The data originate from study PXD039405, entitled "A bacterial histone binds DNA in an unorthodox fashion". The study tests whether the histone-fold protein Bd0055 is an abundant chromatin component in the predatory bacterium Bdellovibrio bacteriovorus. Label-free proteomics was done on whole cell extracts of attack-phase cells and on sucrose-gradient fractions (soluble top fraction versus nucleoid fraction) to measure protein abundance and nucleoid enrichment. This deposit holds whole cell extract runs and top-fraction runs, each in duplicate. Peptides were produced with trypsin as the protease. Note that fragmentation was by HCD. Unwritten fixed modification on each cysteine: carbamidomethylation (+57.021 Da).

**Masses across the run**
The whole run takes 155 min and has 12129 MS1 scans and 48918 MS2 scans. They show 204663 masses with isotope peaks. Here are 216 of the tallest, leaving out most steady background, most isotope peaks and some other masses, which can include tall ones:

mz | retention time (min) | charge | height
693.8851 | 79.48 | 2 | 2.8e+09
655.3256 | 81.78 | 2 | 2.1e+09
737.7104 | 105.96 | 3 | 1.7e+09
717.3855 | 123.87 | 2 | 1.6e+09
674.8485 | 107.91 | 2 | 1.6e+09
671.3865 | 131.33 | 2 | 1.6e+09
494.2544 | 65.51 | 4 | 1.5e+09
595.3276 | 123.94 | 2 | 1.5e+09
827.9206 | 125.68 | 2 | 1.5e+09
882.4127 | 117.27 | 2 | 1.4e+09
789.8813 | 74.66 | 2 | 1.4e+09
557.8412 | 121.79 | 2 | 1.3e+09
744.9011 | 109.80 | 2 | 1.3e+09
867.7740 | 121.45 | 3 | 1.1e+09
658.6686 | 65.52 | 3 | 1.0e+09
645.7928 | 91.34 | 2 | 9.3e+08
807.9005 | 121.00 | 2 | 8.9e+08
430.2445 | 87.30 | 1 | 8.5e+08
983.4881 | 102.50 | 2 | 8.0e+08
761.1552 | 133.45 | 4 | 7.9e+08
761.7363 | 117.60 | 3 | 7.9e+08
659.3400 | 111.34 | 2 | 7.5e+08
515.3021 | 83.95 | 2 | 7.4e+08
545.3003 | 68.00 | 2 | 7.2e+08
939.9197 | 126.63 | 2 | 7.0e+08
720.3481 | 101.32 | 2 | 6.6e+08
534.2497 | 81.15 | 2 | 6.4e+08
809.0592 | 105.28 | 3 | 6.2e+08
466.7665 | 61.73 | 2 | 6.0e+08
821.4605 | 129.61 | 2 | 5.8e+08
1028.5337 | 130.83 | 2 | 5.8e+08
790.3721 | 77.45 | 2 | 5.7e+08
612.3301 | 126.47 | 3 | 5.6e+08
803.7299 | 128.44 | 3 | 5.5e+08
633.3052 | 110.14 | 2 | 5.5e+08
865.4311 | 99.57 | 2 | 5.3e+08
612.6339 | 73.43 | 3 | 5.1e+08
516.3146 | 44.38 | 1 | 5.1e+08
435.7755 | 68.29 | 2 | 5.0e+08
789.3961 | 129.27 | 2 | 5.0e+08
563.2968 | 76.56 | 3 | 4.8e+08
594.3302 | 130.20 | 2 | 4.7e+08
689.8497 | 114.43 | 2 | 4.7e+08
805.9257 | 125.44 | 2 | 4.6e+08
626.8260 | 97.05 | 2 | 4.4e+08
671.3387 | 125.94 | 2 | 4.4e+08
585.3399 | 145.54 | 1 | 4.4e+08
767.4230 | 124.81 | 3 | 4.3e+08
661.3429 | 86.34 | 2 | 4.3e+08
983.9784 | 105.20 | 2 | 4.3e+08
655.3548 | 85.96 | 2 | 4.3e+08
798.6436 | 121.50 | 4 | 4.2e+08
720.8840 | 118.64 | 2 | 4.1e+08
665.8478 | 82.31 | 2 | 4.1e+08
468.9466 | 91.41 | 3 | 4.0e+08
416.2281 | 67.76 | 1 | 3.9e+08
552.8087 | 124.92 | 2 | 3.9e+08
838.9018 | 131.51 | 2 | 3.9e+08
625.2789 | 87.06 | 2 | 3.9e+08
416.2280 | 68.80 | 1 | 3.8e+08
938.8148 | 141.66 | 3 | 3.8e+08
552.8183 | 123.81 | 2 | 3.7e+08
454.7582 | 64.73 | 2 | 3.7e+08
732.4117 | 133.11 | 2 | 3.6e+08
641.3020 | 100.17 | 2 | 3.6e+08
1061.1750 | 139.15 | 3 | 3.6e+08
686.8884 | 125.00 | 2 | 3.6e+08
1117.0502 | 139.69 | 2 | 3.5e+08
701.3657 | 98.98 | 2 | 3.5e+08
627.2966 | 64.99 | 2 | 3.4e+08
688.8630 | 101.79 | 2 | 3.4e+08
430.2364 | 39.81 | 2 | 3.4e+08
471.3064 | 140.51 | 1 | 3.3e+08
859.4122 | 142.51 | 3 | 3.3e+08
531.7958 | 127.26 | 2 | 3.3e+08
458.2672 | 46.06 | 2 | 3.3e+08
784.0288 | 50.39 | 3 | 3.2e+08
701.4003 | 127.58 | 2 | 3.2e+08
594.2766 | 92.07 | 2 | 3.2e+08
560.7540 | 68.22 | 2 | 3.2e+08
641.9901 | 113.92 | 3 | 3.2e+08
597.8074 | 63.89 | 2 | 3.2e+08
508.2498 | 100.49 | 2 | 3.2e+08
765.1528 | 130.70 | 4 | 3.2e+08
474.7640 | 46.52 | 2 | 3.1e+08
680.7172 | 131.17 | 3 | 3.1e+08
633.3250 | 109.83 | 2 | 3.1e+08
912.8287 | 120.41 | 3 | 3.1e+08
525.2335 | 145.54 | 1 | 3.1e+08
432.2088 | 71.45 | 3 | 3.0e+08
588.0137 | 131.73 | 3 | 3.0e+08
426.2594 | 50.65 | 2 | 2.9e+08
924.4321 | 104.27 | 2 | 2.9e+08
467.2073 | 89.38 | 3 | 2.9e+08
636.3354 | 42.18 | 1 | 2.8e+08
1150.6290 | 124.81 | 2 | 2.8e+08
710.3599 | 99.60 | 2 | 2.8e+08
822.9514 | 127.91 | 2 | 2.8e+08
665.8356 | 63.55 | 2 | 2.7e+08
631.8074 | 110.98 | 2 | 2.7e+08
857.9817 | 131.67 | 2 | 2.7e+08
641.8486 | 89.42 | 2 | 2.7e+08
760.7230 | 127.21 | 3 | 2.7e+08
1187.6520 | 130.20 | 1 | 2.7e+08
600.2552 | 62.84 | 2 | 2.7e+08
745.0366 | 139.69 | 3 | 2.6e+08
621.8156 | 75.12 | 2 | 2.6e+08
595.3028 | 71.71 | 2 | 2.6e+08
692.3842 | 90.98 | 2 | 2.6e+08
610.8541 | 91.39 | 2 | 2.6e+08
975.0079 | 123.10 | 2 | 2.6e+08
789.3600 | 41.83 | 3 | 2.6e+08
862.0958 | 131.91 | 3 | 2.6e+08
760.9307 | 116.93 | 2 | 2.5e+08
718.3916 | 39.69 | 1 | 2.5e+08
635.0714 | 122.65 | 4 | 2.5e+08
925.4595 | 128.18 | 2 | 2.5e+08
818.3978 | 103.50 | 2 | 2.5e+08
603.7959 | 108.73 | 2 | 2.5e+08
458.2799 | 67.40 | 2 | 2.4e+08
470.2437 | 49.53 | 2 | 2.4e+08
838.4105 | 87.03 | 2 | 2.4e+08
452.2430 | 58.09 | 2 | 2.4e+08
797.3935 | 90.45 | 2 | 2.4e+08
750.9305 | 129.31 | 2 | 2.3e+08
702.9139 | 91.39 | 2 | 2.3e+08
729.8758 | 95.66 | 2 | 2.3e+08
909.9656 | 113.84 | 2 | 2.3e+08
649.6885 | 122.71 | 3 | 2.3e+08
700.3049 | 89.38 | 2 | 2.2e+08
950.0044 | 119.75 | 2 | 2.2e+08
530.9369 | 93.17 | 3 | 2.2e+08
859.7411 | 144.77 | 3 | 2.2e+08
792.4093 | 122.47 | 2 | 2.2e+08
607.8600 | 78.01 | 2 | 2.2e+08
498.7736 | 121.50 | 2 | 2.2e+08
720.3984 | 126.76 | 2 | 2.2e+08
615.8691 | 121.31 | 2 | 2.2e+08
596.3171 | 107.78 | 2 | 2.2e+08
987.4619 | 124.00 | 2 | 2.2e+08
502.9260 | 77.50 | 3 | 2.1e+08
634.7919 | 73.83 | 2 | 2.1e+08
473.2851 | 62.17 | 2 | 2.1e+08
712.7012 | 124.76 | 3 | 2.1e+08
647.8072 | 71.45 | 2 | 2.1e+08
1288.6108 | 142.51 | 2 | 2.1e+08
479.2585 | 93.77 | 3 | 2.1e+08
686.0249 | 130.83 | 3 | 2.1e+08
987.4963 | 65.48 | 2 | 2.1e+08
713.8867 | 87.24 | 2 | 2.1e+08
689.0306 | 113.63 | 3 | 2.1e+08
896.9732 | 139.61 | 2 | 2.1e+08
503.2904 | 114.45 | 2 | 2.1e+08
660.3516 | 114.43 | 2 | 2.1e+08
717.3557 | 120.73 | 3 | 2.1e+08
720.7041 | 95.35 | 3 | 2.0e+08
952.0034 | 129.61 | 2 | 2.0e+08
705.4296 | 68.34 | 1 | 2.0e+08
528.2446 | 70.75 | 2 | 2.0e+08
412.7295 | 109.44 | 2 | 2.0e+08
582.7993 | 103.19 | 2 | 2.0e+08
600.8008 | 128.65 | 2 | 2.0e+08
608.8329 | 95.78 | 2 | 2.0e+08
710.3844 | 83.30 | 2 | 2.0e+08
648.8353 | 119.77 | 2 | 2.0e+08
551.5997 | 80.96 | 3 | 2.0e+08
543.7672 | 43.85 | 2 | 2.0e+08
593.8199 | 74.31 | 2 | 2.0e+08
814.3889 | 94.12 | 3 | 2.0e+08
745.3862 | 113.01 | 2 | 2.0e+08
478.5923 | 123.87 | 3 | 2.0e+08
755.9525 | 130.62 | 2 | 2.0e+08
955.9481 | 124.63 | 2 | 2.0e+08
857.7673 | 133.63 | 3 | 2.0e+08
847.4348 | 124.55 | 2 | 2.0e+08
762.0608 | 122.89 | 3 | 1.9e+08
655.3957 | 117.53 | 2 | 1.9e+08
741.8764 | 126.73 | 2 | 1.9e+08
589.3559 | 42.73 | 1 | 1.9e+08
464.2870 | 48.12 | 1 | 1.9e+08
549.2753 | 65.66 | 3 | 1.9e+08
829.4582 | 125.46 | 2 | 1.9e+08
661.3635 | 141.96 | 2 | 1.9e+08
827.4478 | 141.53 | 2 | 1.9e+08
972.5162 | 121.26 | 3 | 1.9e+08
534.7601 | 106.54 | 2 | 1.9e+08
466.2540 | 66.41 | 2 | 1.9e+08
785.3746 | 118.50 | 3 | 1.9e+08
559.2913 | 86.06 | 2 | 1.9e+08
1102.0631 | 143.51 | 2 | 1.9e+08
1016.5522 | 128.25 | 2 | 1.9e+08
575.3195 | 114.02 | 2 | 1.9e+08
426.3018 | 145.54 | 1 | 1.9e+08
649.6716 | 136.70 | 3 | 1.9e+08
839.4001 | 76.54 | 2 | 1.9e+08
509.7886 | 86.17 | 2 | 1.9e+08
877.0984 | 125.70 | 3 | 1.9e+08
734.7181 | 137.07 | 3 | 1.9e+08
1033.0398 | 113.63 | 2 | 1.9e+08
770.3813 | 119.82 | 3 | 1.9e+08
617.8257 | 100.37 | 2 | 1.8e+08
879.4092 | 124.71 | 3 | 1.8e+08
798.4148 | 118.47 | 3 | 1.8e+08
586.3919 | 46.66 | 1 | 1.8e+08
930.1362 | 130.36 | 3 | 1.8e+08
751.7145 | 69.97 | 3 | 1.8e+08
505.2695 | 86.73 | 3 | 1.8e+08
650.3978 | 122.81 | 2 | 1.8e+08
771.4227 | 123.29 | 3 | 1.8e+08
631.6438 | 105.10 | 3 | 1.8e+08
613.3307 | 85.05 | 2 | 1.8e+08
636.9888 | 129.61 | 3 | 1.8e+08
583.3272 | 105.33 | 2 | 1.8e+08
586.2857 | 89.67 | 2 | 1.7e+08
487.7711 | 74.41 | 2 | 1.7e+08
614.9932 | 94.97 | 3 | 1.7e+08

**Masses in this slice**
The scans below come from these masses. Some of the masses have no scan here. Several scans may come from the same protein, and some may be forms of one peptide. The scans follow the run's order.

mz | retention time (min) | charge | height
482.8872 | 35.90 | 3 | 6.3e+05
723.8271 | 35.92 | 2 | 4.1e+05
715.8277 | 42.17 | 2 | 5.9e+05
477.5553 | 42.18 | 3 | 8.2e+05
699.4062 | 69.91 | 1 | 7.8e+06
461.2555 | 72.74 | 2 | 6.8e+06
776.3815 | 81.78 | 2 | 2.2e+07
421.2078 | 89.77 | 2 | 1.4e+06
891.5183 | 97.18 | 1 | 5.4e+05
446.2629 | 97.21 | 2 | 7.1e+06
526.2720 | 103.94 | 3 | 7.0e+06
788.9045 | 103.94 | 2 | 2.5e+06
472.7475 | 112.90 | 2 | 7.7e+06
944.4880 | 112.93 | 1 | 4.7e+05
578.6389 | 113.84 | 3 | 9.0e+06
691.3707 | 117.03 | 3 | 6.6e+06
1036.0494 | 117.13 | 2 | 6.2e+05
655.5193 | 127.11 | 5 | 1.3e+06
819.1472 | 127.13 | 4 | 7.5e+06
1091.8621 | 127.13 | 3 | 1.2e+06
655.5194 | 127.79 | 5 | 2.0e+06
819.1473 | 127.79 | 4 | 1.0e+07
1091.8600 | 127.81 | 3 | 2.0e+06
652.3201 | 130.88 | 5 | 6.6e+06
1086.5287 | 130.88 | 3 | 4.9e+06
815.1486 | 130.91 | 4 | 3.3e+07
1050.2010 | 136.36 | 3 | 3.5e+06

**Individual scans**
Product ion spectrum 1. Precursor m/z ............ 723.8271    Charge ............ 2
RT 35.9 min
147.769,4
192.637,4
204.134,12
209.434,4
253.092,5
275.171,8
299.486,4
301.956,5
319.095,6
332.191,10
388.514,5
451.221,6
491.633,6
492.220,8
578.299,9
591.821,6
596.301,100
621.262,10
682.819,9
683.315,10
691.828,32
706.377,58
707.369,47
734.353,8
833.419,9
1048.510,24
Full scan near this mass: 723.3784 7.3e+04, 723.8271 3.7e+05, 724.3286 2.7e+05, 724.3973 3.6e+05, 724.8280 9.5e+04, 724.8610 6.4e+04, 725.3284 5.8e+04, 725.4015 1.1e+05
Putative IDs:
1. GM[Oxidation]GHSQVIECGAGK 0.99
From: Malonyl CoA-acyl carrier protein transacylase (fabD, Q6MLJ6)
Ions assigned: y2 (204.13), y3 (275.17), y4 (332.19), y5 (492.22), y6 (621.26), y7 (734.35), y8 (833.42), y10 (1048.51), parent-CH4SO++ (691.83)

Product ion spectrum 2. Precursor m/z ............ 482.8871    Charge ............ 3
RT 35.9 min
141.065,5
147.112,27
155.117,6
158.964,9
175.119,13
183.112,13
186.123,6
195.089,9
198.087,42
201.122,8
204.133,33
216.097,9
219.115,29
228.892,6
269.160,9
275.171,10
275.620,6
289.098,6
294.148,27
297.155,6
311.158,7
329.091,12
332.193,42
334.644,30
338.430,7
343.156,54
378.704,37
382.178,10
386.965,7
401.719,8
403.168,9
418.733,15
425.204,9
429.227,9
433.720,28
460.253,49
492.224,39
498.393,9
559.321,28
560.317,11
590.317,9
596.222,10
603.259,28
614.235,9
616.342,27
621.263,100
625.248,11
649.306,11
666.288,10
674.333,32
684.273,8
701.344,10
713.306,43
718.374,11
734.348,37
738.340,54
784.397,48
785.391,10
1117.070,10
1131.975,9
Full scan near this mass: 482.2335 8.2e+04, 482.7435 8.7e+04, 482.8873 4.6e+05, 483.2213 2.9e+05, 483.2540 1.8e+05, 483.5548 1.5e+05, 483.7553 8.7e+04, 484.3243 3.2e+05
Same neutral mass as scan 1, at another charge and at about the same time. Shared peaks include scan 1's y2, y3, y4, y5, y6 and y7.
Putative IDs:
1. GM[Oxidation]GHSQVIECGAGK 0.99
From: Malonyl CoA-acyl carrier protein transacylase (fabD, Q6MLJ6)
Ions assigned: y1 (147.11), y2 (204.13), y3 (275.17), y4 (332.19), y5 (492.22), y6 (621.26), y7 (734.35), b6 (614.24), b7 (713.31), y2-H2O (186.12), y6-H2O (603.26), b2-CH4SO (141.07), b3-CH4SO (198.09), b6-H2O (596.22), b7-CH4SO (649.31), int CGA (289.10)

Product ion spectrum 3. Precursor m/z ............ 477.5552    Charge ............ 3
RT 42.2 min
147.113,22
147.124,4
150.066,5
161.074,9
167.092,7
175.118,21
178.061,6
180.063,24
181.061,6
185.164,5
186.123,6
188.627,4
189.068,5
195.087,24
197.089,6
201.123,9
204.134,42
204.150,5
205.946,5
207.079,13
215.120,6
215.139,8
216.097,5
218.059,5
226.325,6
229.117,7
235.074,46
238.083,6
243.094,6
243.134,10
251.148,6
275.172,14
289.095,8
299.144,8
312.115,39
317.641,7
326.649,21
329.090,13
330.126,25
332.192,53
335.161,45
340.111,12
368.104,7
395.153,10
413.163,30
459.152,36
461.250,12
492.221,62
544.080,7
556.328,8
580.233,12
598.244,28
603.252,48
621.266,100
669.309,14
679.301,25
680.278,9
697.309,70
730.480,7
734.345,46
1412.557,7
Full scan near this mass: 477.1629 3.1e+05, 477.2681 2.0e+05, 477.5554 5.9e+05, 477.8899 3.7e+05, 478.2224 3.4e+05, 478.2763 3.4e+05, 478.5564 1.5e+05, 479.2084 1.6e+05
Compared with scan 2, this peptide measures about 16.00 Da lighter. The peaks in common include scan 2's y1, y2, y3, y4, y5, y6 and y7. Shifted by that mass: that scan's b6 to 598.24, b7 to 697.31.
Putative IDs:
1. GMGHSQVIECGAGK 0.99
From: Malonyl CoA-acyl carrier protein transacylase (fabD, Q6MLJ6)
Ions assigned: y1 (147.11), y2 (204.13), y3 (275.17), y4 (332.19), y5 (492.22), y6 (621.27), y7 (734.35), b2 (189.07), b6 (598.24), b7 (697.31), y2-H2O (186.12), y6-H2O (603.25), b6-H2O (580.23), b7-H2O (679.30), b7-NH3 (680.28), a2 (161.07), a7 (669.31), int GH-CO (167.09), int GH (195.09), int IE-CO (215.14), int SQ (216.10), int CG (218.06), int IE (243.13), int CGA (289.10)

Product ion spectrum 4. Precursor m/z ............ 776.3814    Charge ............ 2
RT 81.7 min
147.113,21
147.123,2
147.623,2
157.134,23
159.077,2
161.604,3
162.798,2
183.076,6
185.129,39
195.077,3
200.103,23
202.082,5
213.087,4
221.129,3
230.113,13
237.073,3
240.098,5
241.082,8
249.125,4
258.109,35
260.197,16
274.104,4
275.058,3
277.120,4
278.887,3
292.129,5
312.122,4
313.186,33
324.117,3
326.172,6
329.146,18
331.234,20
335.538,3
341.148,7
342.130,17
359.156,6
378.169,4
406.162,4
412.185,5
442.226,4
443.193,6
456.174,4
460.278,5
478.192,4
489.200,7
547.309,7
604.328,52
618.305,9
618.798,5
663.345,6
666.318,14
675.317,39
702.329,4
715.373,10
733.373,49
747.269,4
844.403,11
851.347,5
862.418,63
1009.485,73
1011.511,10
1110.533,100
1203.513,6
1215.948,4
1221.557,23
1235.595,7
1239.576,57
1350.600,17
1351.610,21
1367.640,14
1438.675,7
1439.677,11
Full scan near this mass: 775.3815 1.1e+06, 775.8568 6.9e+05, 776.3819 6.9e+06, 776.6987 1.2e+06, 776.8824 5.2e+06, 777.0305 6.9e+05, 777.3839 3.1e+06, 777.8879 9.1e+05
Putative IDs:
1. IAQETFEEGSEALK 0.99
From: Malonyl CoA-acyl carrier protein transacylase (fabD, Q6MLJ6)
Ions assigned: y1 (147.11), y2 (260.20), y3 (331.23), y4 (460.28), y5 (547.31), y6 (604.33), y7 (733.37), y8 (862.42), y9 (1009.49), y10 (1110.53), y11 (1239.58), y12 (1367.64), y13 (1438.68), b2 (185.13), b3 (313.19), b4 (442.23), y8-H2O (844.40), y11-H2O (1221.56), y12-NH3 (1350.60), y12-H2O++ (675.32), b11-H2O (1203.51), a2 (157.13), int AQ (200.10), int TF-CO (221.13), int QE-CO (230.11), int QE-H2O (240.10), int TF (249.13), int QE (258.11), int EGS (274.10), int FE (277.12), int AQE (329.15), int QET-H2O (341.15), int QET (359.16), int ETF (378.17), int FEE (406.16), y12-NH3 M+1 (1351.61), y13 M+1 (1439.68)

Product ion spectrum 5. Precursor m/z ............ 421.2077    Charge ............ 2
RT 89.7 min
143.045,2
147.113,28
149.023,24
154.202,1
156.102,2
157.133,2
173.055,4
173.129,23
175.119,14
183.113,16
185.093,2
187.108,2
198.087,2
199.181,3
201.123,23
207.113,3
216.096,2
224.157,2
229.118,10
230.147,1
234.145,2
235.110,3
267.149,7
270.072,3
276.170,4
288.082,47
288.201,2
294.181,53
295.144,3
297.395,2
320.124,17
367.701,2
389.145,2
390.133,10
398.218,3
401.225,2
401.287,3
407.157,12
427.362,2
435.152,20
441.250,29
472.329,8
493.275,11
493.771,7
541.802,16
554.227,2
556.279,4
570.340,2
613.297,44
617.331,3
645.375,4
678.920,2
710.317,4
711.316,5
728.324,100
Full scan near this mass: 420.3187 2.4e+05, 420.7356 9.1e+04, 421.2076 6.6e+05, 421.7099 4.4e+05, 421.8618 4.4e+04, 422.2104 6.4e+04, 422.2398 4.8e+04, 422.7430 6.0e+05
Putative IDs:
1. IDGDFFK 0.99
From: Malonyl CoA-acyl carrier protein transacylase (fabD, Q6MLJ6)
Ions assigned: y1 (147.11), y2 (294.18), y3 (441.25), y4 (556.28), y5 (613.30), y6 (728.32), b2 (229.12), y2-H2O (276.17), y6-H2O (710.32), a2 (201.12), int DG (173.06), int FF-CO (267.15), int DGD (288.08), int FF (295.14), int GDF (320.12), int DGDF (435.15)

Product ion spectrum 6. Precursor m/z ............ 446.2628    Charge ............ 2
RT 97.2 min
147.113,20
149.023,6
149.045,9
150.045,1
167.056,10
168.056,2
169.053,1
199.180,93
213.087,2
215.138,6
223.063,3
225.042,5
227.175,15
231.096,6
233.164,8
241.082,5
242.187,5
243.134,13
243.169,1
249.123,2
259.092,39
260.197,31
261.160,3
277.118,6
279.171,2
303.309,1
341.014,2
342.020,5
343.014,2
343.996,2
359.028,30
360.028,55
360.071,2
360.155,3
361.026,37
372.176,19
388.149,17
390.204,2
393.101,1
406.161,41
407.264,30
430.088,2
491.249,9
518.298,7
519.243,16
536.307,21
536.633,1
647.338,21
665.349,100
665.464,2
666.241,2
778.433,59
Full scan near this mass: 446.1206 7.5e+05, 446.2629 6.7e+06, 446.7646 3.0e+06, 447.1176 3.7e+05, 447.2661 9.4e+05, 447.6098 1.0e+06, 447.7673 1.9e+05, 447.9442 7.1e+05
Putative IDs:
1. IIEEFLK 0.95
From: Malonyl CoA-acyl carrier protein transacylase (fabD, Q6MLJ6)
Ions assigned: y1 (147.11), y2 (260.20), y3 (407.26), y4 (536.31), y5 (665.35), y6 (778.43), b2 (227.18), y2-H2O (242.19), y2-NH3 (243.17), y4-H2O (518.30), y5-H2O (647.34), a2 (199.18), int IE-CO (215.14), int EE-CO (231.10), int FL-CO (233.16), int EE-H2O (241.08), int IE (243.13), int EF-CO (249.12), int EE (259.09), int FL (261.16), int EF (277.12), int IEE (372.18), int EEF-H2O (388.15), int EFL (390.20), int EEF (406.16), int IEEF (519.24)

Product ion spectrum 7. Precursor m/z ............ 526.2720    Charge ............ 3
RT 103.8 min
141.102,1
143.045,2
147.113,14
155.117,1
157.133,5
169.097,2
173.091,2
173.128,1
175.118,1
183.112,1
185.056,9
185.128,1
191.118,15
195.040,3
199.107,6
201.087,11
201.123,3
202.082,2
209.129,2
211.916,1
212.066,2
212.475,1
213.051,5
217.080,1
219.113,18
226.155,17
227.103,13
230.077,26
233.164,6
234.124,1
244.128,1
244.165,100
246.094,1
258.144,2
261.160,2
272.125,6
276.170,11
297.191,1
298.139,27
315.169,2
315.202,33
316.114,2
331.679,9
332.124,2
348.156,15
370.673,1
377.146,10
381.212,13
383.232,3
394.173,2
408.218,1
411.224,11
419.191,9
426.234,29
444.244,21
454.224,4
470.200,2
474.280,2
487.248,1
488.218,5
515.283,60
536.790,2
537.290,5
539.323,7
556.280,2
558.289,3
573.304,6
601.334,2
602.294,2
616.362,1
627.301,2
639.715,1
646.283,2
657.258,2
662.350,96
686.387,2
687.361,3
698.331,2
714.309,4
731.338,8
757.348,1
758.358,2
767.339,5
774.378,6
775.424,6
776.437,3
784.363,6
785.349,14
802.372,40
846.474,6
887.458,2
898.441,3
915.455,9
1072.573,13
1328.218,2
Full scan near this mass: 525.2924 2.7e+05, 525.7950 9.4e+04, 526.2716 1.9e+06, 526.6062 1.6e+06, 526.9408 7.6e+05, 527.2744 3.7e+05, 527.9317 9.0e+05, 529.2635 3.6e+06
Putative IDs:
1. DNFKPEAIFAEAPK 0.99
From: Malonyl CoA-acyl carrier protein transacylase (fabD, Q6MLJ6)
Ions assigned: y1 (147.11), y2 (244.17), y3 (315.20), y4 (444.24), y5 (515.28), y5++ (258.14), y6 (662.35), y6++ (331.68), y8 (846.47), y10 (1072.57), y10++ (536.79), b2 (230.08), b3 (377.15), b5 (602.29), b6 (731.34), b7 (802.37), b8 (915.46), y2-H2O (226.16), y3-H2O (297.19), y4-H2O (426.23), b2-H2O (212.07), b2-NH3 (213.05), b4-NH3 (488.22), b6-NH3 (714.31), b7-H2O (784.36), b7-NH3 (785.35), a2 (202.08), a7 (774.38), a8 (887.46), int AP-CO (141.10), int AI-CO (157.13), int AP (169.10), int EA-CO (173.09), int AI (185.13), int FA-CO (191.12), int PE-CO (199.11), int EA (201.09), int FA (219.11), int PE (227.10), int IF-CO (233.16), int IF (261.16), int AEA (272.13), int FK (276.17), int PEA (298.14), int FAE (348.16), int PEAI (411.22), int FAEA (419.19), int PEAIF (558.29)

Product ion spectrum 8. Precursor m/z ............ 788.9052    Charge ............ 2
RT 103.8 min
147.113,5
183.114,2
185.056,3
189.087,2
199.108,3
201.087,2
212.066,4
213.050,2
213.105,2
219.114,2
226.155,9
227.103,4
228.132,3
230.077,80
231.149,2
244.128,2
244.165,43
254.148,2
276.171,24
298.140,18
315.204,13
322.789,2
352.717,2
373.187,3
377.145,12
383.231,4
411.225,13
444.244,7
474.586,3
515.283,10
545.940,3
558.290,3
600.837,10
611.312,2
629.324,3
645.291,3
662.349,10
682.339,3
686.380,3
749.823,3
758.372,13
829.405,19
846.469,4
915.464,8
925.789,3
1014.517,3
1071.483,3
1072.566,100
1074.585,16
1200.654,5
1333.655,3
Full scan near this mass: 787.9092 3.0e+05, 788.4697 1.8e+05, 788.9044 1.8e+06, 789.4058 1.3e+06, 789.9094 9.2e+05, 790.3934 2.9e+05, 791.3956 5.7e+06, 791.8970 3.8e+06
The same neutral mass as scan 7, at another charge and at about the same time. The peaks in common include that scan's y1, y2, y3, y4, y5, y6, y8 and y10.
Putative IDs:
1. DNFKPEAIFAEAPK 0.99
From: Malonyl CoA-acyl carrier protein transacylase (fabD, Q6MLJ6)
Ions assigned: y1 (147.11), y2 (244.17), y3 (315.20), y4 (444.24), y5 (515.28), y6 (662.35), y8 (846.47), y10 (1072.57), y11 (1200.65), y11++ (600.84), b2 (230.08), b3 (377.15), b8 (915.46), b12 (1333.66), y2-H2O (226.16), b2-H2O (212.07), b2-NH3 (213.05), int PE-CO (199.11), int EA (201.09), int FA (219.11), int PE (227.10), int FK (276.17), int PEA (298.14), int PEAI (411.23), int PEAIF (558.29)

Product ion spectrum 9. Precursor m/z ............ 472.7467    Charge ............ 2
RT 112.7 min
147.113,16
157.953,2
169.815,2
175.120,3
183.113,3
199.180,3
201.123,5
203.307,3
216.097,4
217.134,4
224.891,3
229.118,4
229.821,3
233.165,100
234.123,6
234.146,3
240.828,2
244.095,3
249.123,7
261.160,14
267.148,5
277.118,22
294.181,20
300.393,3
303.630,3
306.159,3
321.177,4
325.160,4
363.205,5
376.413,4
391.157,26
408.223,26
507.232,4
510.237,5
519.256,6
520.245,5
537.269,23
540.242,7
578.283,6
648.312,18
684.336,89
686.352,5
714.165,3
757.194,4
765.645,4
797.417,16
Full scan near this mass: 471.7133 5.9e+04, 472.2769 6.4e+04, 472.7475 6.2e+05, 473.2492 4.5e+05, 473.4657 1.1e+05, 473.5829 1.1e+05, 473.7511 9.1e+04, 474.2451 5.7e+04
Putative IDs:
1. FLFENFK 0.99
From: Malonyl CoA-acyl carrier protein transacylase (fabD, Q6MLJ6)
Ions assigned: y1 (147.11), y2 (294.18), y5 (684.34), y6 (797.42), b2 (261.16), b3 (408.22), b4 (537.27), y4-NH3 (520.25), b4-H2O (519.26), a2 (233.17), int FE-CO (249.12), int FE (277.12), int FEN (391.16)

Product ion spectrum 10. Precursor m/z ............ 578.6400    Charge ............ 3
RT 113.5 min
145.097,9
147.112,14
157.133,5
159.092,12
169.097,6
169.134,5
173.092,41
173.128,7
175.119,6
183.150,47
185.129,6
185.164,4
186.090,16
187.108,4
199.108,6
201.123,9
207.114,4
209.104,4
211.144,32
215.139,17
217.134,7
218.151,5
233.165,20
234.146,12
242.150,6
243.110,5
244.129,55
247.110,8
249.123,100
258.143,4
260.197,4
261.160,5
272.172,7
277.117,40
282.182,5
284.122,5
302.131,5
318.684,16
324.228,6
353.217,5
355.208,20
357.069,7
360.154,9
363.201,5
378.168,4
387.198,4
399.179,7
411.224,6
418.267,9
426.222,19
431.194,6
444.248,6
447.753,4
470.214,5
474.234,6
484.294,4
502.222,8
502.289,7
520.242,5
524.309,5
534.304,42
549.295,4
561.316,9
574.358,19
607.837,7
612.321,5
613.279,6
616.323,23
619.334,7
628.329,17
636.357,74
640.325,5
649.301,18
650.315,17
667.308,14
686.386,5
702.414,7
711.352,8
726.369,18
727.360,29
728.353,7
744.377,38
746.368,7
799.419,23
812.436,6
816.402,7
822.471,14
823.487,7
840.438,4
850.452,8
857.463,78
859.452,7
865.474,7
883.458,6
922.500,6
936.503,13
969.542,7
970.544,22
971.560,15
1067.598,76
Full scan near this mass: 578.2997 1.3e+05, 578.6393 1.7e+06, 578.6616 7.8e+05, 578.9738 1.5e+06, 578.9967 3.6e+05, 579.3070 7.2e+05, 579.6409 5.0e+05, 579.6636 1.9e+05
Putative IDs:
1. FETAAFPIIQNFHAK 0.99
From: Malonyl CoA-acyl carrier protein transacylase (fabD, Q6MLJ6)
Ions assigned: y1 (147.11), y2 (218.15), y3 (355.21), y5 (616.32), y6 (744.38), y7 (857.46), y8 (970.54), y9 (1067.60), y9++ (534.30), y10++ (607.84), b2 (277.12), b3 (378.17), b5 (520.24), b6 (667.31), y2-NH3 (201.12), y7-NH3 (840.44), b3-H2O (360.15), b4-H2O (431.19), b6-H2O (649.30), a2 (249.12), int TA-CO (145.10), int TA (173.09), int HA (209.10), int IQ (242.15), int QN (243.11), int TAA (244.13), int NFH (399.18), int NFHA (470.21)
Another precursor seems to contribute: LPLAEIQGLYPIHNR, 3+, precursor 578.66. Ions: y1 (175.12), b2 (211.14), b3 (324.23), y3 (426.22), b5 (524.31), y5 (636.36), y6 (799.42), b8 (822.47)

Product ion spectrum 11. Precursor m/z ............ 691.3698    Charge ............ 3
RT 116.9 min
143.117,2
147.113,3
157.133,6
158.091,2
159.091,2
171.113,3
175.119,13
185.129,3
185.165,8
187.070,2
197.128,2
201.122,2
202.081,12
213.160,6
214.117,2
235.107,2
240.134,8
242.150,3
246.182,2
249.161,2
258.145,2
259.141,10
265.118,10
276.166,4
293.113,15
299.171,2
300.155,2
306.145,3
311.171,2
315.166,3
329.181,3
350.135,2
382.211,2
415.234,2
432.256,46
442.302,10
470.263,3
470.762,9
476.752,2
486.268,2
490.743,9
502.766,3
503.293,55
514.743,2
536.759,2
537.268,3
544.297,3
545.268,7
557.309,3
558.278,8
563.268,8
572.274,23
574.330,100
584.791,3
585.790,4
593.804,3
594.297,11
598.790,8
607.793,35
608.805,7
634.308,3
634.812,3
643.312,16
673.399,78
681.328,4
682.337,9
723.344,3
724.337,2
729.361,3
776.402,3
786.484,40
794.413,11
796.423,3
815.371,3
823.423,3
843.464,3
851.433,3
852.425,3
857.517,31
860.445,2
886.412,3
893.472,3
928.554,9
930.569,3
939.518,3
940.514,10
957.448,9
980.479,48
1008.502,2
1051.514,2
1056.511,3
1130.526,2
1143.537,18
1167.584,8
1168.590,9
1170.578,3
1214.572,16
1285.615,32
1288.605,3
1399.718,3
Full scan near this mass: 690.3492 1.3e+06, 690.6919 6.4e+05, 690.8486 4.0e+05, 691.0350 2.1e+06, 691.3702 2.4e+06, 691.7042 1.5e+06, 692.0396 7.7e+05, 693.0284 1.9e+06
Putative IDs:
1. ASVAAGHSIGEYAALVAAGVTR as its M+1 isotope 0.98
From: Malonyl CoA-acyl carrier protein transacylase (fabD, Q6MLJ6)
Ions assigned: y1 (175.12), y2 (276.17), y4 (432.26), y5 (503.29), y6 (574.33), y7 (673.40), y8 (786.48), y9 (857.52), y10 (928.55), b3 (258.15), b4 (329.18), b7 (594.30), b8 (681.33), b9 (794.41), b10 (851.43), b11 (980.48), b11++ (490.74), b12 (1143.54), b12++ (572.27), b13 (1214.57), b13++ (607.79), b14 (1285.62), b14++ (643.31), y1-NH3 (158.09), y2-NH3 (259.14), y4-NH3 (415.23), y5-NH3 (486.27), y6-NH3 (557.31), b3-H2O (240.13), b4-H2O (311.17), b5-H2O (382.21), b9-H2O (776.40), b12-H2O++ (563.27), b13-H2O++ (598.79), b14-H2O++ (634.31), int VA-CO (143.12), int AL-CO (157.13), int VA (171.11), int AL (185.13), int LV-CO (185.17), int GE (187.07), int SI (201.12), int LV (213.16), int YA (235.11), int VAA (242.15), int EY-CO (265.12), int EY (293.11), int VAAG (299.17), int IGE (300.16), int YAA (306.15), int GEY (350.14), b14-H2O++ M+1 (634.81), b8 M+1 (682.34)

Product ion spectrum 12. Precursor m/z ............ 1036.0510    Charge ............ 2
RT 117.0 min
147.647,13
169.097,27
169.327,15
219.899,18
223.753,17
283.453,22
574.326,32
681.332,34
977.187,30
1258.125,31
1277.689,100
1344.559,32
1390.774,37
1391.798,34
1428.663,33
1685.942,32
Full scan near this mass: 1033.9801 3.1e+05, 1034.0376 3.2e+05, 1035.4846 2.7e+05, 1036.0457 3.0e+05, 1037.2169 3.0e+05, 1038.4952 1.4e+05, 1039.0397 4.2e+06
Putative IDs:
1. ASVAAGHSIGEYAALVAAGVTR 0.60
2. anything else 0.40
From: Malonyl CoA-acyl carrier protein transacylase (fabD, Q6MLJ6), if the peptide is right
Ions assigned: y6 (574.33), y13 (1277.69), y14 (1390.77), b8 (681.33)

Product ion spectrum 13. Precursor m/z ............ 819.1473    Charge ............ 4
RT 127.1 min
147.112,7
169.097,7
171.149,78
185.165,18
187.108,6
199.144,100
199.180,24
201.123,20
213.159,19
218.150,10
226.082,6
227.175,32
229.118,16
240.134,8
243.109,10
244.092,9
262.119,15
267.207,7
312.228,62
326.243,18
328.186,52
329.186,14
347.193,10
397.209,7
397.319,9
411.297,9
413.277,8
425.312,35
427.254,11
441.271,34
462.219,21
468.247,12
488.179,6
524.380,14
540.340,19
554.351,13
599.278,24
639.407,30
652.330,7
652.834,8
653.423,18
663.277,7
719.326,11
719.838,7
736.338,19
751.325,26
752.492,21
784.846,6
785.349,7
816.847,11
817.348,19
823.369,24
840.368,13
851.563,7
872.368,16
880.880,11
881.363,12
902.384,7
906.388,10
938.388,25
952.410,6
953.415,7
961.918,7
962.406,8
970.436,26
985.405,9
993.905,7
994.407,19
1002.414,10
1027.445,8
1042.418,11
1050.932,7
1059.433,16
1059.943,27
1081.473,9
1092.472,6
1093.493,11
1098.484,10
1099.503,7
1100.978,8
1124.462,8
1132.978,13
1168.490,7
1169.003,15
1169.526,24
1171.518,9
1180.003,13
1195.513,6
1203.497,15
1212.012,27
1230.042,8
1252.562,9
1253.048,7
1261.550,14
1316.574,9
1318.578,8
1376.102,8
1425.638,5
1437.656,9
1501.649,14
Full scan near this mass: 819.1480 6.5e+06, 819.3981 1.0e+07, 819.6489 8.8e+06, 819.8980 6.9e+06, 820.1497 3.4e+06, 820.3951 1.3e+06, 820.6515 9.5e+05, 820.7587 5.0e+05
Putative IDs:
1. VVILVDIVSAFNQDQMGQM[Oxidation]AQFSHHDEAK 0.99
From: Purine-binding chemotaxis protein CheW (cheW, Q6MHR9)
Ions assigned: y1 (147.11), y2 (218.15), y3 (347.19), y4 (462.22), y5 (599.28), y6 (736.34), y7 (823.37), y8 (970.44), y9 (1098.48), y10 (1169.53), y11 (1316.57), y13 (1501.65), y13++ (751.33), y14++ (816.85), y15++ (880.88), y16++ (938.39), y17++ (1002.41), y18++ (1059.43), y19++ (1132.98), y20++ (1168.49), y21++ (1212.01), y22++ (1261.55), b2 (199.14), b3 (312.23), b4 (425.31), b5 (524.38), b6 (639.41), b7 (752.49), b8 (851.56), y2-NH3 (201.12), y3-H2O (329.19), y8-NH3 (953.42), y9-NH3 (1081.47), y11-CH4SO (1252.56), y13-CH4SO (1437.66), y13-CH4SO++ (719.33), y14-CH4SO++ (784.85), y15-NH3++ (872.37), y16-CH4SO++ (906.39), y17-NH3++ (993.91), y18-CH4SO++ (1027.45), y18-NH3++ (1050.93), y19-CH4SO++ (1100.98), y19-NH3++ (1124.46), y21-CH4SO++ (1180.00), y21-NH3++ (1203.50), y22-NH3++ (1253.05), a2 (171.15), a4 (397.32), int VS-H2O (169.10), int VI-CO (185.17), int VS (187.11), int IL-CO (199.18), int VI (213.16), int IL (227.18), int DI (229.12), int NQ (243.11), int QD (244.09), int FN (262.12), int VIL (326.24), int LVD (328.19), int VDIV (427.25), int ILVD (441.27), y14-CH4SO++ M+1 (785.35), y14++ M+1 (817.35), y18++ M+1 (1059.94)

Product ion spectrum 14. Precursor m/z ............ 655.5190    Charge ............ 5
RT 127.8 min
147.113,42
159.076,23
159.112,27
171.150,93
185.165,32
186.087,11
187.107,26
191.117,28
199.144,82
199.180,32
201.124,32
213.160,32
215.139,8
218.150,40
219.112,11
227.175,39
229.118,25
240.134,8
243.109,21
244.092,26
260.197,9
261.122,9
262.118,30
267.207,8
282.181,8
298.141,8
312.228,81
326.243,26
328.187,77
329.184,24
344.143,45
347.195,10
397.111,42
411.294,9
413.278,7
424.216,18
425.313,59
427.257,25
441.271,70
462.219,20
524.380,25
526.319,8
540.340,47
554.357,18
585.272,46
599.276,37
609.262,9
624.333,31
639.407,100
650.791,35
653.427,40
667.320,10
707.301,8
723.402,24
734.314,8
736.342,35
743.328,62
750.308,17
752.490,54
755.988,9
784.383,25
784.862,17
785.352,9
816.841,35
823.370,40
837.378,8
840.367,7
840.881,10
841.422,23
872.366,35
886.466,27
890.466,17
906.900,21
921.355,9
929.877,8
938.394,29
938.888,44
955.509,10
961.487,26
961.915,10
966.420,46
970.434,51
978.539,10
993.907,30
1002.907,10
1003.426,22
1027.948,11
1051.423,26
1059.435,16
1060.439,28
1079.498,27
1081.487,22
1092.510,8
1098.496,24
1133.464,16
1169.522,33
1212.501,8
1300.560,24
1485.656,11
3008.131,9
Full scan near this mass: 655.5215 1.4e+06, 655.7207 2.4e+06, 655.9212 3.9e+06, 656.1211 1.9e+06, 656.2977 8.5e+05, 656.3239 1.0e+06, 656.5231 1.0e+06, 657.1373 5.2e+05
The same neutral mass as scan 13, at another charge. A modification may sit on another residue here, which would move the fragments between the two sites. The peaks in common include that scan's y6, y7, y8, y9, y10, y14++, y16++ and y18++.
Putative IDs:
1. VVILVDIVSAFNQDQM[Oxidation]GQMAQFSHHDEAK 0.99
From: Purine-binding chemotaxis protein CheW (cheW, Q6MHR9)
Ions assigned: y1 (147.11), y2 (218.15), y3 (347.20), y4 (462.22), y5 (599.28), y6 (736.34), y7 (823.37), y8 (970.43), y9 (1098.50), y10 (1169.52), y10++ (585.27), y11 (1300.56), y11++ (650.79), y13 (1485.66), y13++ (743.33), y14++ (816.84), y16++ (938.39), y18++ (1059.44), b2 (199.14), b3 (312.23), b4 (425.31), b5 (524.38), b6 (639.41), b7 (752.49), y2-NH3 (201.12), y3-H2O (329.18), y13-H2O++ (734.31), y15-NH3++ (872.37), y16-NH3++ (929.88), y17-NH3++ (993.91), a2 (171.15), int SA (159.08), int VS-CO (159.11), int VI-CO (185.17), int GQ (186.09), int VS (187.11), int AF-CO (191.12), int IL-CO (199.18), int VI (213.16), int AF (219.11), int IL (227.18), int DI (229.12), int NQ (243.11), int QD (244.09), int FN (262.12), int VIL (326.24), int LVD (328.19), int VDIV (427.26), int ILVD (441.27), y16++ M+1 (938.89)
Another precursor seems to contribute: DHGLADLDELYVTVGYGK, 3+, precursor 655.66. Ions: y4 (424.22), b6 (609.26), y6 (624.33), y7 (723.40), b8 (837.38), y8 (886.47), b9 (966.42), b10 (1079.50)

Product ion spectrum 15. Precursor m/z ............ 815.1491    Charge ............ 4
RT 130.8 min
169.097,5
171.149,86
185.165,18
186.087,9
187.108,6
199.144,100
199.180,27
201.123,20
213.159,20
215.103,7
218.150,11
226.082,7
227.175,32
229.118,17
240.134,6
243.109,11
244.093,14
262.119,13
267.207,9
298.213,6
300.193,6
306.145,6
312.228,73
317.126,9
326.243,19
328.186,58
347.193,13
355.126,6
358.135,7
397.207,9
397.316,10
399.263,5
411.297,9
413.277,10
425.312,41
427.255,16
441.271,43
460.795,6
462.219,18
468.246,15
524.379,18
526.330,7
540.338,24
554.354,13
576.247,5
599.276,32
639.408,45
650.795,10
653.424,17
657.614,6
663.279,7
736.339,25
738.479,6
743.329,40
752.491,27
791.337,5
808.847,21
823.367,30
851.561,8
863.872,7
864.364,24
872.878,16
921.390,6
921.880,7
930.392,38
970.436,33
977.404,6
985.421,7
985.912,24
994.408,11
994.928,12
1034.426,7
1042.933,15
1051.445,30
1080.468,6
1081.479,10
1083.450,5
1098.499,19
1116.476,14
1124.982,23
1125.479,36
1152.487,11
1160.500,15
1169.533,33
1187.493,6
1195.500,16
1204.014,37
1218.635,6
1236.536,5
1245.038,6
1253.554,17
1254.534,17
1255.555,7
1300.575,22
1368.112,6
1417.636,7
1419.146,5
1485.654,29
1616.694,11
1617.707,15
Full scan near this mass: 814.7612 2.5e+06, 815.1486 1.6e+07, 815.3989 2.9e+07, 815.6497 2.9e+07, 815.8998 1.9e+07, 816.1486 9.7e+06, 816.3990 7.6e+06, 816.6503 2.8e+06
Compared with scan 14, this peptide measures about 15.99 Da lighter. The peaks in common include scan 14's y7, y8, y9, y10, y11, y11++, y13 and y13++. Moved by the same mass, divided by the ion's charge: scan 14's y14++ to 808.85, y16++ to 930.39, y18++ to 1051.45.
Putative IDs:
1. VVILVDIVSAFNQDQMGQMAQFSHHDEAK 0.99
From: Purine-binding chemotaxis protein CheW (cheW, Q6MHR9)
Ions assigned: y2 (218.15), y3 (347.19), y4 (462.22), y5 (599.28), y6 (736.34), y7 (823.37), y8 (970.44), y9 (1098.50), y10 (1169.53), y11 (1300.58), y11++ (650.80), y13 (1485.65), y13++ (743.33), y14 (1616.69), y14++ (808.85), y15++ (872.88), y16++ (930.39), y17+++ (663.28), y18++ (1051.45), y19++ (1124.98), y20++ (1160.50), y21++ (1204.01), y22++ (1253.55), b2 (199.14), b3 (312.23), b4 (425.31), b5 (524.38), b6 (639.41), b7 (752.49), b8 (851.56), y2-NH3 (201.12), y9-NH3 (1081.48), y15-H2O++ (863.87), y15-NH3++ (864.36), y16-H2O++ (921.39), y16-NH3++ (921.88), y17-H2O++ (985.42), y17-NH3++ (985.91), y18-NH3++ (1042.93), y21-NH3++ (1195.50), y22-NH3++ (1245.04), a2 (171.15), a4 (397.32), int VS-H2O (169.10), int VI-CO (185.17), int GQ (186.09), int VS (187.11), int IL-CO (199.18), int VI (213.16), int VD (215.10), int IL (227.18), int DI (229.12), int NQ (243.11), int QD (244.09), int FN (262.12), int IVS (300.19), int SAF (306.15), int QMG (317.13), int VIL (326.24), int LVD (328.19), int NQD (358.14), int VDIV (427.26), int ILVD (441.27), y19++ M+1 (1125.48), y14 M+1 (1617.71)

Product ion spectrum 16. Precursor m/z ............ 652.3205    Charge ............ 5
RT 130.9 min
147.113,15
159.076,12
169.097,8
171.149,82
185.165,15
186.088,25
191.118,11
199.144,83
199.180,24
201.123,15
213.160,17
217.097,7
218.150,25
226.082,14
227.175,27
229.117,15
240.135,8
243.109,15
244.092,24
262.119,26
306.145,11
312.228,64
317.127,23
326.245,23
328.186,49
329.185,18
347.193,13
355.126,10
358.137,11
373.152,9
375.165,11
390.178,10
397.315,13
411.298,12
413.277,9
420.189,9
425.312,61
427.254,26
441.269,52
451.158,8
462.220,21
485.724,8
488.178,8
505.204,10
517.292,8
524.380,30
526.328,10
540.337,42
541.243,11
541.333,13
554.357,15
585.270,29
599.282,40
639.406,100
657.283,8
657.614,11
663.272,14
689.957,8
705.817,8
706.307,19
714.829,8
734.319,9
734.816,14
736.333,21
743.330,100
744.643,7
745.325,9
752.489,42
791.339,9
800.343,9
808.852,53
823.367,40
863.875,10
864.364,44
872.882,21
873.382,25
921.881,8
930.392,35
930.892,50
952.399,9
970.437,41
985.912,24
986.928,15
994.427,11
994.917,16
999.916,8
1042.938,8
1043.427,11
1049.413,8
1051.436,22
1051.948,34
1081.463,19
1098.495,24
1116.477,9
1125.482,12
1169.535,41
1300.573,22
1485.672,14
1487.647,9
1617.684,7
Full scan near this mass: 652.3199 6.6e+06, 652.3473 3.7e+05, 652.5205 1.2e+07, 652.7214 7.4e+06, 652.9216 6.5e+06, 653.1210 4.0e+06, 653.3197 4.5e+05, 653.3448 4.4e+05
Same neutral mass as scan 15, at another charge and at about the same time. Recurring here: that scan's y9, y10, y11, y13++, y14++, y15++, y16++ and y18++.
Putative IDs:
1. VVILVDIVSAFNQDQMGQMAQFSHHDEAK 0.99
From: Purine-binding chemotaxis protein CheW (cheW, Q6MHR9)
Ions assigned: y1 (147.11), y2 (218.15), y3 (347.19), y4 (462.22), y5 (599.28), y6 (736.33), y7 (823.37), y8 (970.44), y8++ (485.72), y9 (1098.50), y10 (1169.54), y10++ (585.27), y11 (1300.57), y13++ (743.33), y14++ (808.85), y15++ (872.88), y16++ (930.39), y17++ (994.43), y18++ (1051.44), b2 (199.14), b3 (312.23), b4 (425.31), b5 (524.38), b6 (639.41), b7 (752.49), y2-NH3 (201.12), y3-H2O (329.19), y9-NH3 (1081.46), y9-NH3++ (541.24), y12-H2O++ (705.82), y12-NH3++ (706.31), y13-H2O++ (734.32), y13-NH3++ (734.82), y14-NH3++ (800.34), y15-H2O++ (863.88), y15-NH3++ (864.36), y16-NH3++ (921.88), y17-NH3++ (985.91), y18-NH3++ (1042.94), y19-NH3++ (1116.48), a2 (171.15), a4 (397.32), int SA (159.08), int VI-CO (185.17), int GQ (186.09), int IL-CO (199.18), int VI (213.16), int IL (227.18), int DI (229.12), int NQ (243.11), int QD (244.09), int FN (262.12), int SAF (306.15), int QMG (317.13), int VIL (326.25), int LVD (328.19), int NQD (358.14), int FNQ (390.18), int SAFN (420.19), int VDIV (427.25), int ILVD (441.27), int FNQD (505.20), y15++ M+1 (873.38), y16++ M+1 (930.89)

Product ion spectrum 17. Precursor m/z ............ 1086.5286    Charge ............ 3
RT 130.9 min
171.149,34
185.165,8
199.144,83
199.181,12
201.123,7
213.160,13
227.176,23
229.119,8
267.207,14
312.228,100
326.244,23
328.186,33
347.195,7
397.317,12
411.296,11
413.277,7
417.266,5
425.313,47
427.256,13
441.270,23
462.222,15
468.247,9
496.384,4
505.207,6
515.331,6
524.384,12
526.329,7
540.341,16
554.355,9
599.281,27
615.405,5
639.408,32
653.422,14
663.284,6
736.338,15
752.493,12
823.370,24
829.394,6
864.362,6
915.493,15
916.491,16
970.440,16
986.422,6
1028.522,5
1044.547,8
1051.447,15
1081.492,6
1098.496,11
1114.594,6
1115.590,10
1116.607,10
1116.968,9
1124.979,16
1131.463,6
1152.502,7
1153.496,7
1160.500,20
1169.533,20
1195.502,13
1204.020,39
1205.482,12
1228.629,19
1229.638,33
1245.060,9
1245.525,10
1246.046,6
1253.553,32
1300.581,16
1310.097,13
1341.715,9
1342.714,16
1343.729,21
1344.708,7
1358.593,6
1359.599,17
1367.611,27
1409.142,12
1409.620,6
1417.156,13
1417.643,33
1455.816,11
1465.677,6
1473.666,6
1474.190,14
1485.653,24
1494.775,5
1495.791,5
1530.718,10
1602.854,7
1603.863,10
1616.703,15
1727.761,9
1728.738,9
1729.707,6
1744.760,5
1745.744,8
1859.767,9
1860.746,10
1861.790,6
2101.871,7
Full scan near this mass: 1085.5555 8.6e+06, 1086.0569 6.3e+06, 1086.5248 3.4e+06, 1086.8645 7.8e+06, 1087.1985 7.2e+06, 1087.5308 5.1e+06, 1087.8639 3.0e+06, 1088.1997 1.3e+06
Same neutral mass as scan 16, at another charge and at about the same time. The peaks in common include that scan's y5, y6, y7, y8, y9, y10, y11 and y18++.
Putative IDs:
1. VVILVDIVSAFNQDQMGQMAQFSHHDEAK 0.99
From: Purine-binding chemotaxis protein CheW (cheW, Q6MHR9)
Ions assigned: y3 (347.20), y4 (462.22), y5 (599.28), y6 (736.34), y7 (823.37), y8 (970.44), y9 (1098.50), y10 (1169.53), y11 (1300.58), y13 (1485.65), y14 (1616.70), y15 (1744.76), y16 (1859.77), y18 (2101.87), y18++ (1051.45), y19++ (1124.98), y20++ (1160.50), y21++ (1204.02), y22++ (1253.55), y23++ (1310.10), y24++ (1367.61), y25++ (1417.16), y26++ (1473.67), b2 (199.14), b3 (312.23), b4 (425.31), b5 (524.38), b6 (639.41), b7 (752.49), y2-NH3 (201.12), y10-NH3 (1152.50), y15-NH3++ (864.36), y21-NH3++ (1195.50), y24-H2O++ (1358.59), a2 (171.15), a4 (397.32), a5 (496.38), int VI-CO (185.17), int IL-CO (199.18), int VI (213.16), int IL (227.18), int DI (229.12), int VIL (326.24), int LVD (328.19), int VDIV (427.26), int ILVD (441.27), int FNQD (505.21), y10-NH3 M+1 (1153.50)
Another precursor seems to contribute: AFYGEFLINAQGEDVVAGIR, 2+, precursor 1085.05. Ions: y5 (515.33), y9 (915.49), y11 (1114.59), y12 (1228.63), y13 (1341.72)

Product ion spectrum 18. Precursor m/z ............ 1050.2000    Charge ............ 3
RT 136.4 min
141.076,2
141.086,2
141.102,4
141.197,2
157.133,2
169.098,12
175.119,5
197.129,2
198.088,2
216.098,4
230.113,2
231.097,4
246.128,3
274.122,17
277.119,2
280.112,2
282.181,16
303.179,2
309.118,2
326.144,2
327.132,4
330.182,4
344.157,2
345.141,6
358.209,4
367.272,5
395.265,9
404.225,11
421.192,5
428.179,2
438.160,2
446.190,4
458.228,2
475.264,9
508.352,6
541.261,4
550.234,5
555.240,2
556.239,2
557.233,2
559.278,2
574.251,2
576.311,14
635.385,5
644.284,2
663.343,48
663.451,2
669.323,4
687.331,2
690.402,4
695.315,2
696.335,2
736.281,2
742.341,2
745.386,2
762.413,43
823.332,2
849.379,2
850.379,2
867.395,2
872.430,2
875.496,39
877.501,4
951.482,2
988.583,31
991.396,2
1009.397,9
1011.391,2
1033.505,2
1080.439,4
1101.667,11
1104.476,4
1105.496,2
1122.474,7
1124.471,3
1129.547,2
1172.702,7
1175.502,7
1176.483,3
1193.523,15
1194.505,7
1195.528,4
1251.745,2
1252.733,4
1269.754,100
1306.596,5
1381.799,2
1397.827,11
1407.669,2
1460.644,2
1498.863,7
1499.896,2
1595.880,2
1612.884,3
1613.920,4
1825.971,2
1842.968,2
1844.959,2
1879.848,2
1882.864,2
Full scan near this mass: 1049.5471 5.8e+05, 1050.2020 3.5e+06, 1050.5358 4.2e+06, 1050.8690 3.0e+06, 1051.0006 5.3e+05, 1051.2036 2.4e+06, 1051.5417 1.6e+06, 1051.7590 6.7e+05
Putative IDs:
1. LCFEGSEADLALTENTQPALLLVSTATQR 0.99
From: Malonyl CoA-acyl carrier protein transacylase (fabD, Q6MLJ6)
Ions assigned: y1 (175.12), y2 (303.18), y3 (404.23), y4 (475.26), y5 (576.31), y6 (663.34), y7 (762.41), y8 (875.50), y9 (988.58), y10 (1101.67), y11 (1172.70), y12 (1269.75), y12++ (635.39), y13 (1397.83), y14 (1498.86), b2 (274.12), b3 (421.19), b4 (550.23), b7 (823.33), b9 (1009.40), b10 (1122.47), b11 (1193.52), b12 (1306.60), b17 (1879.85), y5-NH3 (559.28), y7-NH3 (745.39), y12-H2O (1251.75), y12-NH3 (1252.73), y13-H2O++ (690.40), y15-NH3 (1595.88), y17-NH3 (1825.97), b9-H2O (991.40), b10-H2O (1104.48), b11-H2O (1175.50), a2 (246.13), int PA-CO (141.10), int PA (169.10), int NT-H2O (198.09), int NT (216.10), int TQ (230.11), int TE (231.10), int FE (277.12), int PAL (282.18), int NTQ-H2O (326.14), int TEN-H2O (327.13), int NTQ (344.16), int TEN (345.14), int PALL (395.27), int TENT (446.19), int LTEN (458.23), int PALLL (508.35)

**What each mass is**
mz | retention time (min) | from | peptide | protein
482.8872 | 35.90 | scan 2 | GM[Oxidation]GHSQVIECGAGK | fabD
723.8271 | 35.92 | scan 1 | GM[Oxidation]GHSQVIECGAGK | fabD
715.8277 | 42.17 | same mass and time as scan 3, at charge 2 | GMGHSQVIECGAGK | fabD
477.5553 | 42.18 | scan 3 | GMGHSQVIECGAGK | fabD
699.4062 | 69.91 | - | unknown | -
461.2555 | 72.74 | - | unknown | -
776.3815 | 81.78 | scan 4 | IAQETFEEGSEALK | fabD
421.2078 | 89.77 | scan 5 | IDGDFFK | fabD
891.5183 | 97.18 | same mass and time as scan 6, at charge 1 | IIEEFLK | fabD
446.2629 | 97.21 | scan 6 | IIEEFLK | fabD
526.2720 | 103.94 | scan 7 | DNFKPEAIFAEAPK | fabD
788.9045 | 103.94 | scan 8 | DNFKPEAIFAEAPK | fabD
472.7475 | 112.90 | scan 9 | FLFENFK | fabD
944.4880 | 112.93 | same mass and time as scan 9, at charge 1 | FLFENFK | fabD
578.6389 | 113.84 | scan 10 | FETAAFPIIQNFHAK | fabD
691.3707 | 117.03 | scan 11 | ASVAAGHSIGEYAALVAAGVTR as its M+1 isotope | fabD
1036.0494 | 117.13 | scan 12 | ASVAAGHSIGEYAALVAAGVTR (uncertain) | fabD, if the peptide is right
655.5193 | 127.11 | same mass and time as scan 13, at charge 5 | VVILVDIVSAFNQDQMGQM[Oxidation]AQFSHHDEAK | cheW
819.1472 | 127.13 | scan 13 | VVILVDIVSAFNQDQMGQM[Oxidation]AQFSHHDEAK | cheW
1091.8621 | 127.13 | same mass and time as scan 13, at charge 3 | VVILVDIVSAFNQDQMGQM[Oxidation]AQFSHHDEAK | cheW
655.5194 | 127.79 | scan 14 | VVILVDIVSAFNQDQM[Oxidation]GQMAQFSHHDEAK | cheW
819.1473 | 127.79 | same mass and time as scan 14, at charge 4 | VVILVDIVSAFNQDQM[Oxidation]GQMAQFSHHDEAK | cheW
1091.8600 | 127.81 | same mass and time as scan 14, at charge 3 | VVILVDIVSAFNQDQM[Oxidation]GQMAQFSHHDEAK | cheW
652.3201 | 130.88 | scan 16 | VVILVDIVSAFNQDQMGQMAQFSHHDEAK | cheW
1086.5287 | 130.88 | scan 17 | VVILVDIVSAFNQDQMGQMAQFSHHDEAK | cheW
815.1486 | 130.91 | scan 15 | VVILVDIVSAFNQDQMGQMAQFSHHDEAK | cheW
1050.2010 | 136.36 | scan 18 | LCFEGSEADLALTENTQPALLLVSTATQR | fabD

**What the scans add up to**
- Scans 1, 2, 3, 4, 5, 6, 7, 8, 9, 10, 11 and 18: 9 peptides of Malonyl CoA-acyl carrier protein transacylase (fabD, Q6MLJ6). These scans cover residues 19-39, 45-73, 83-104, 182-195, 229-243, 274-287, 296-302 and 314-320 of its 324 residues. Scan 12 may belong here too.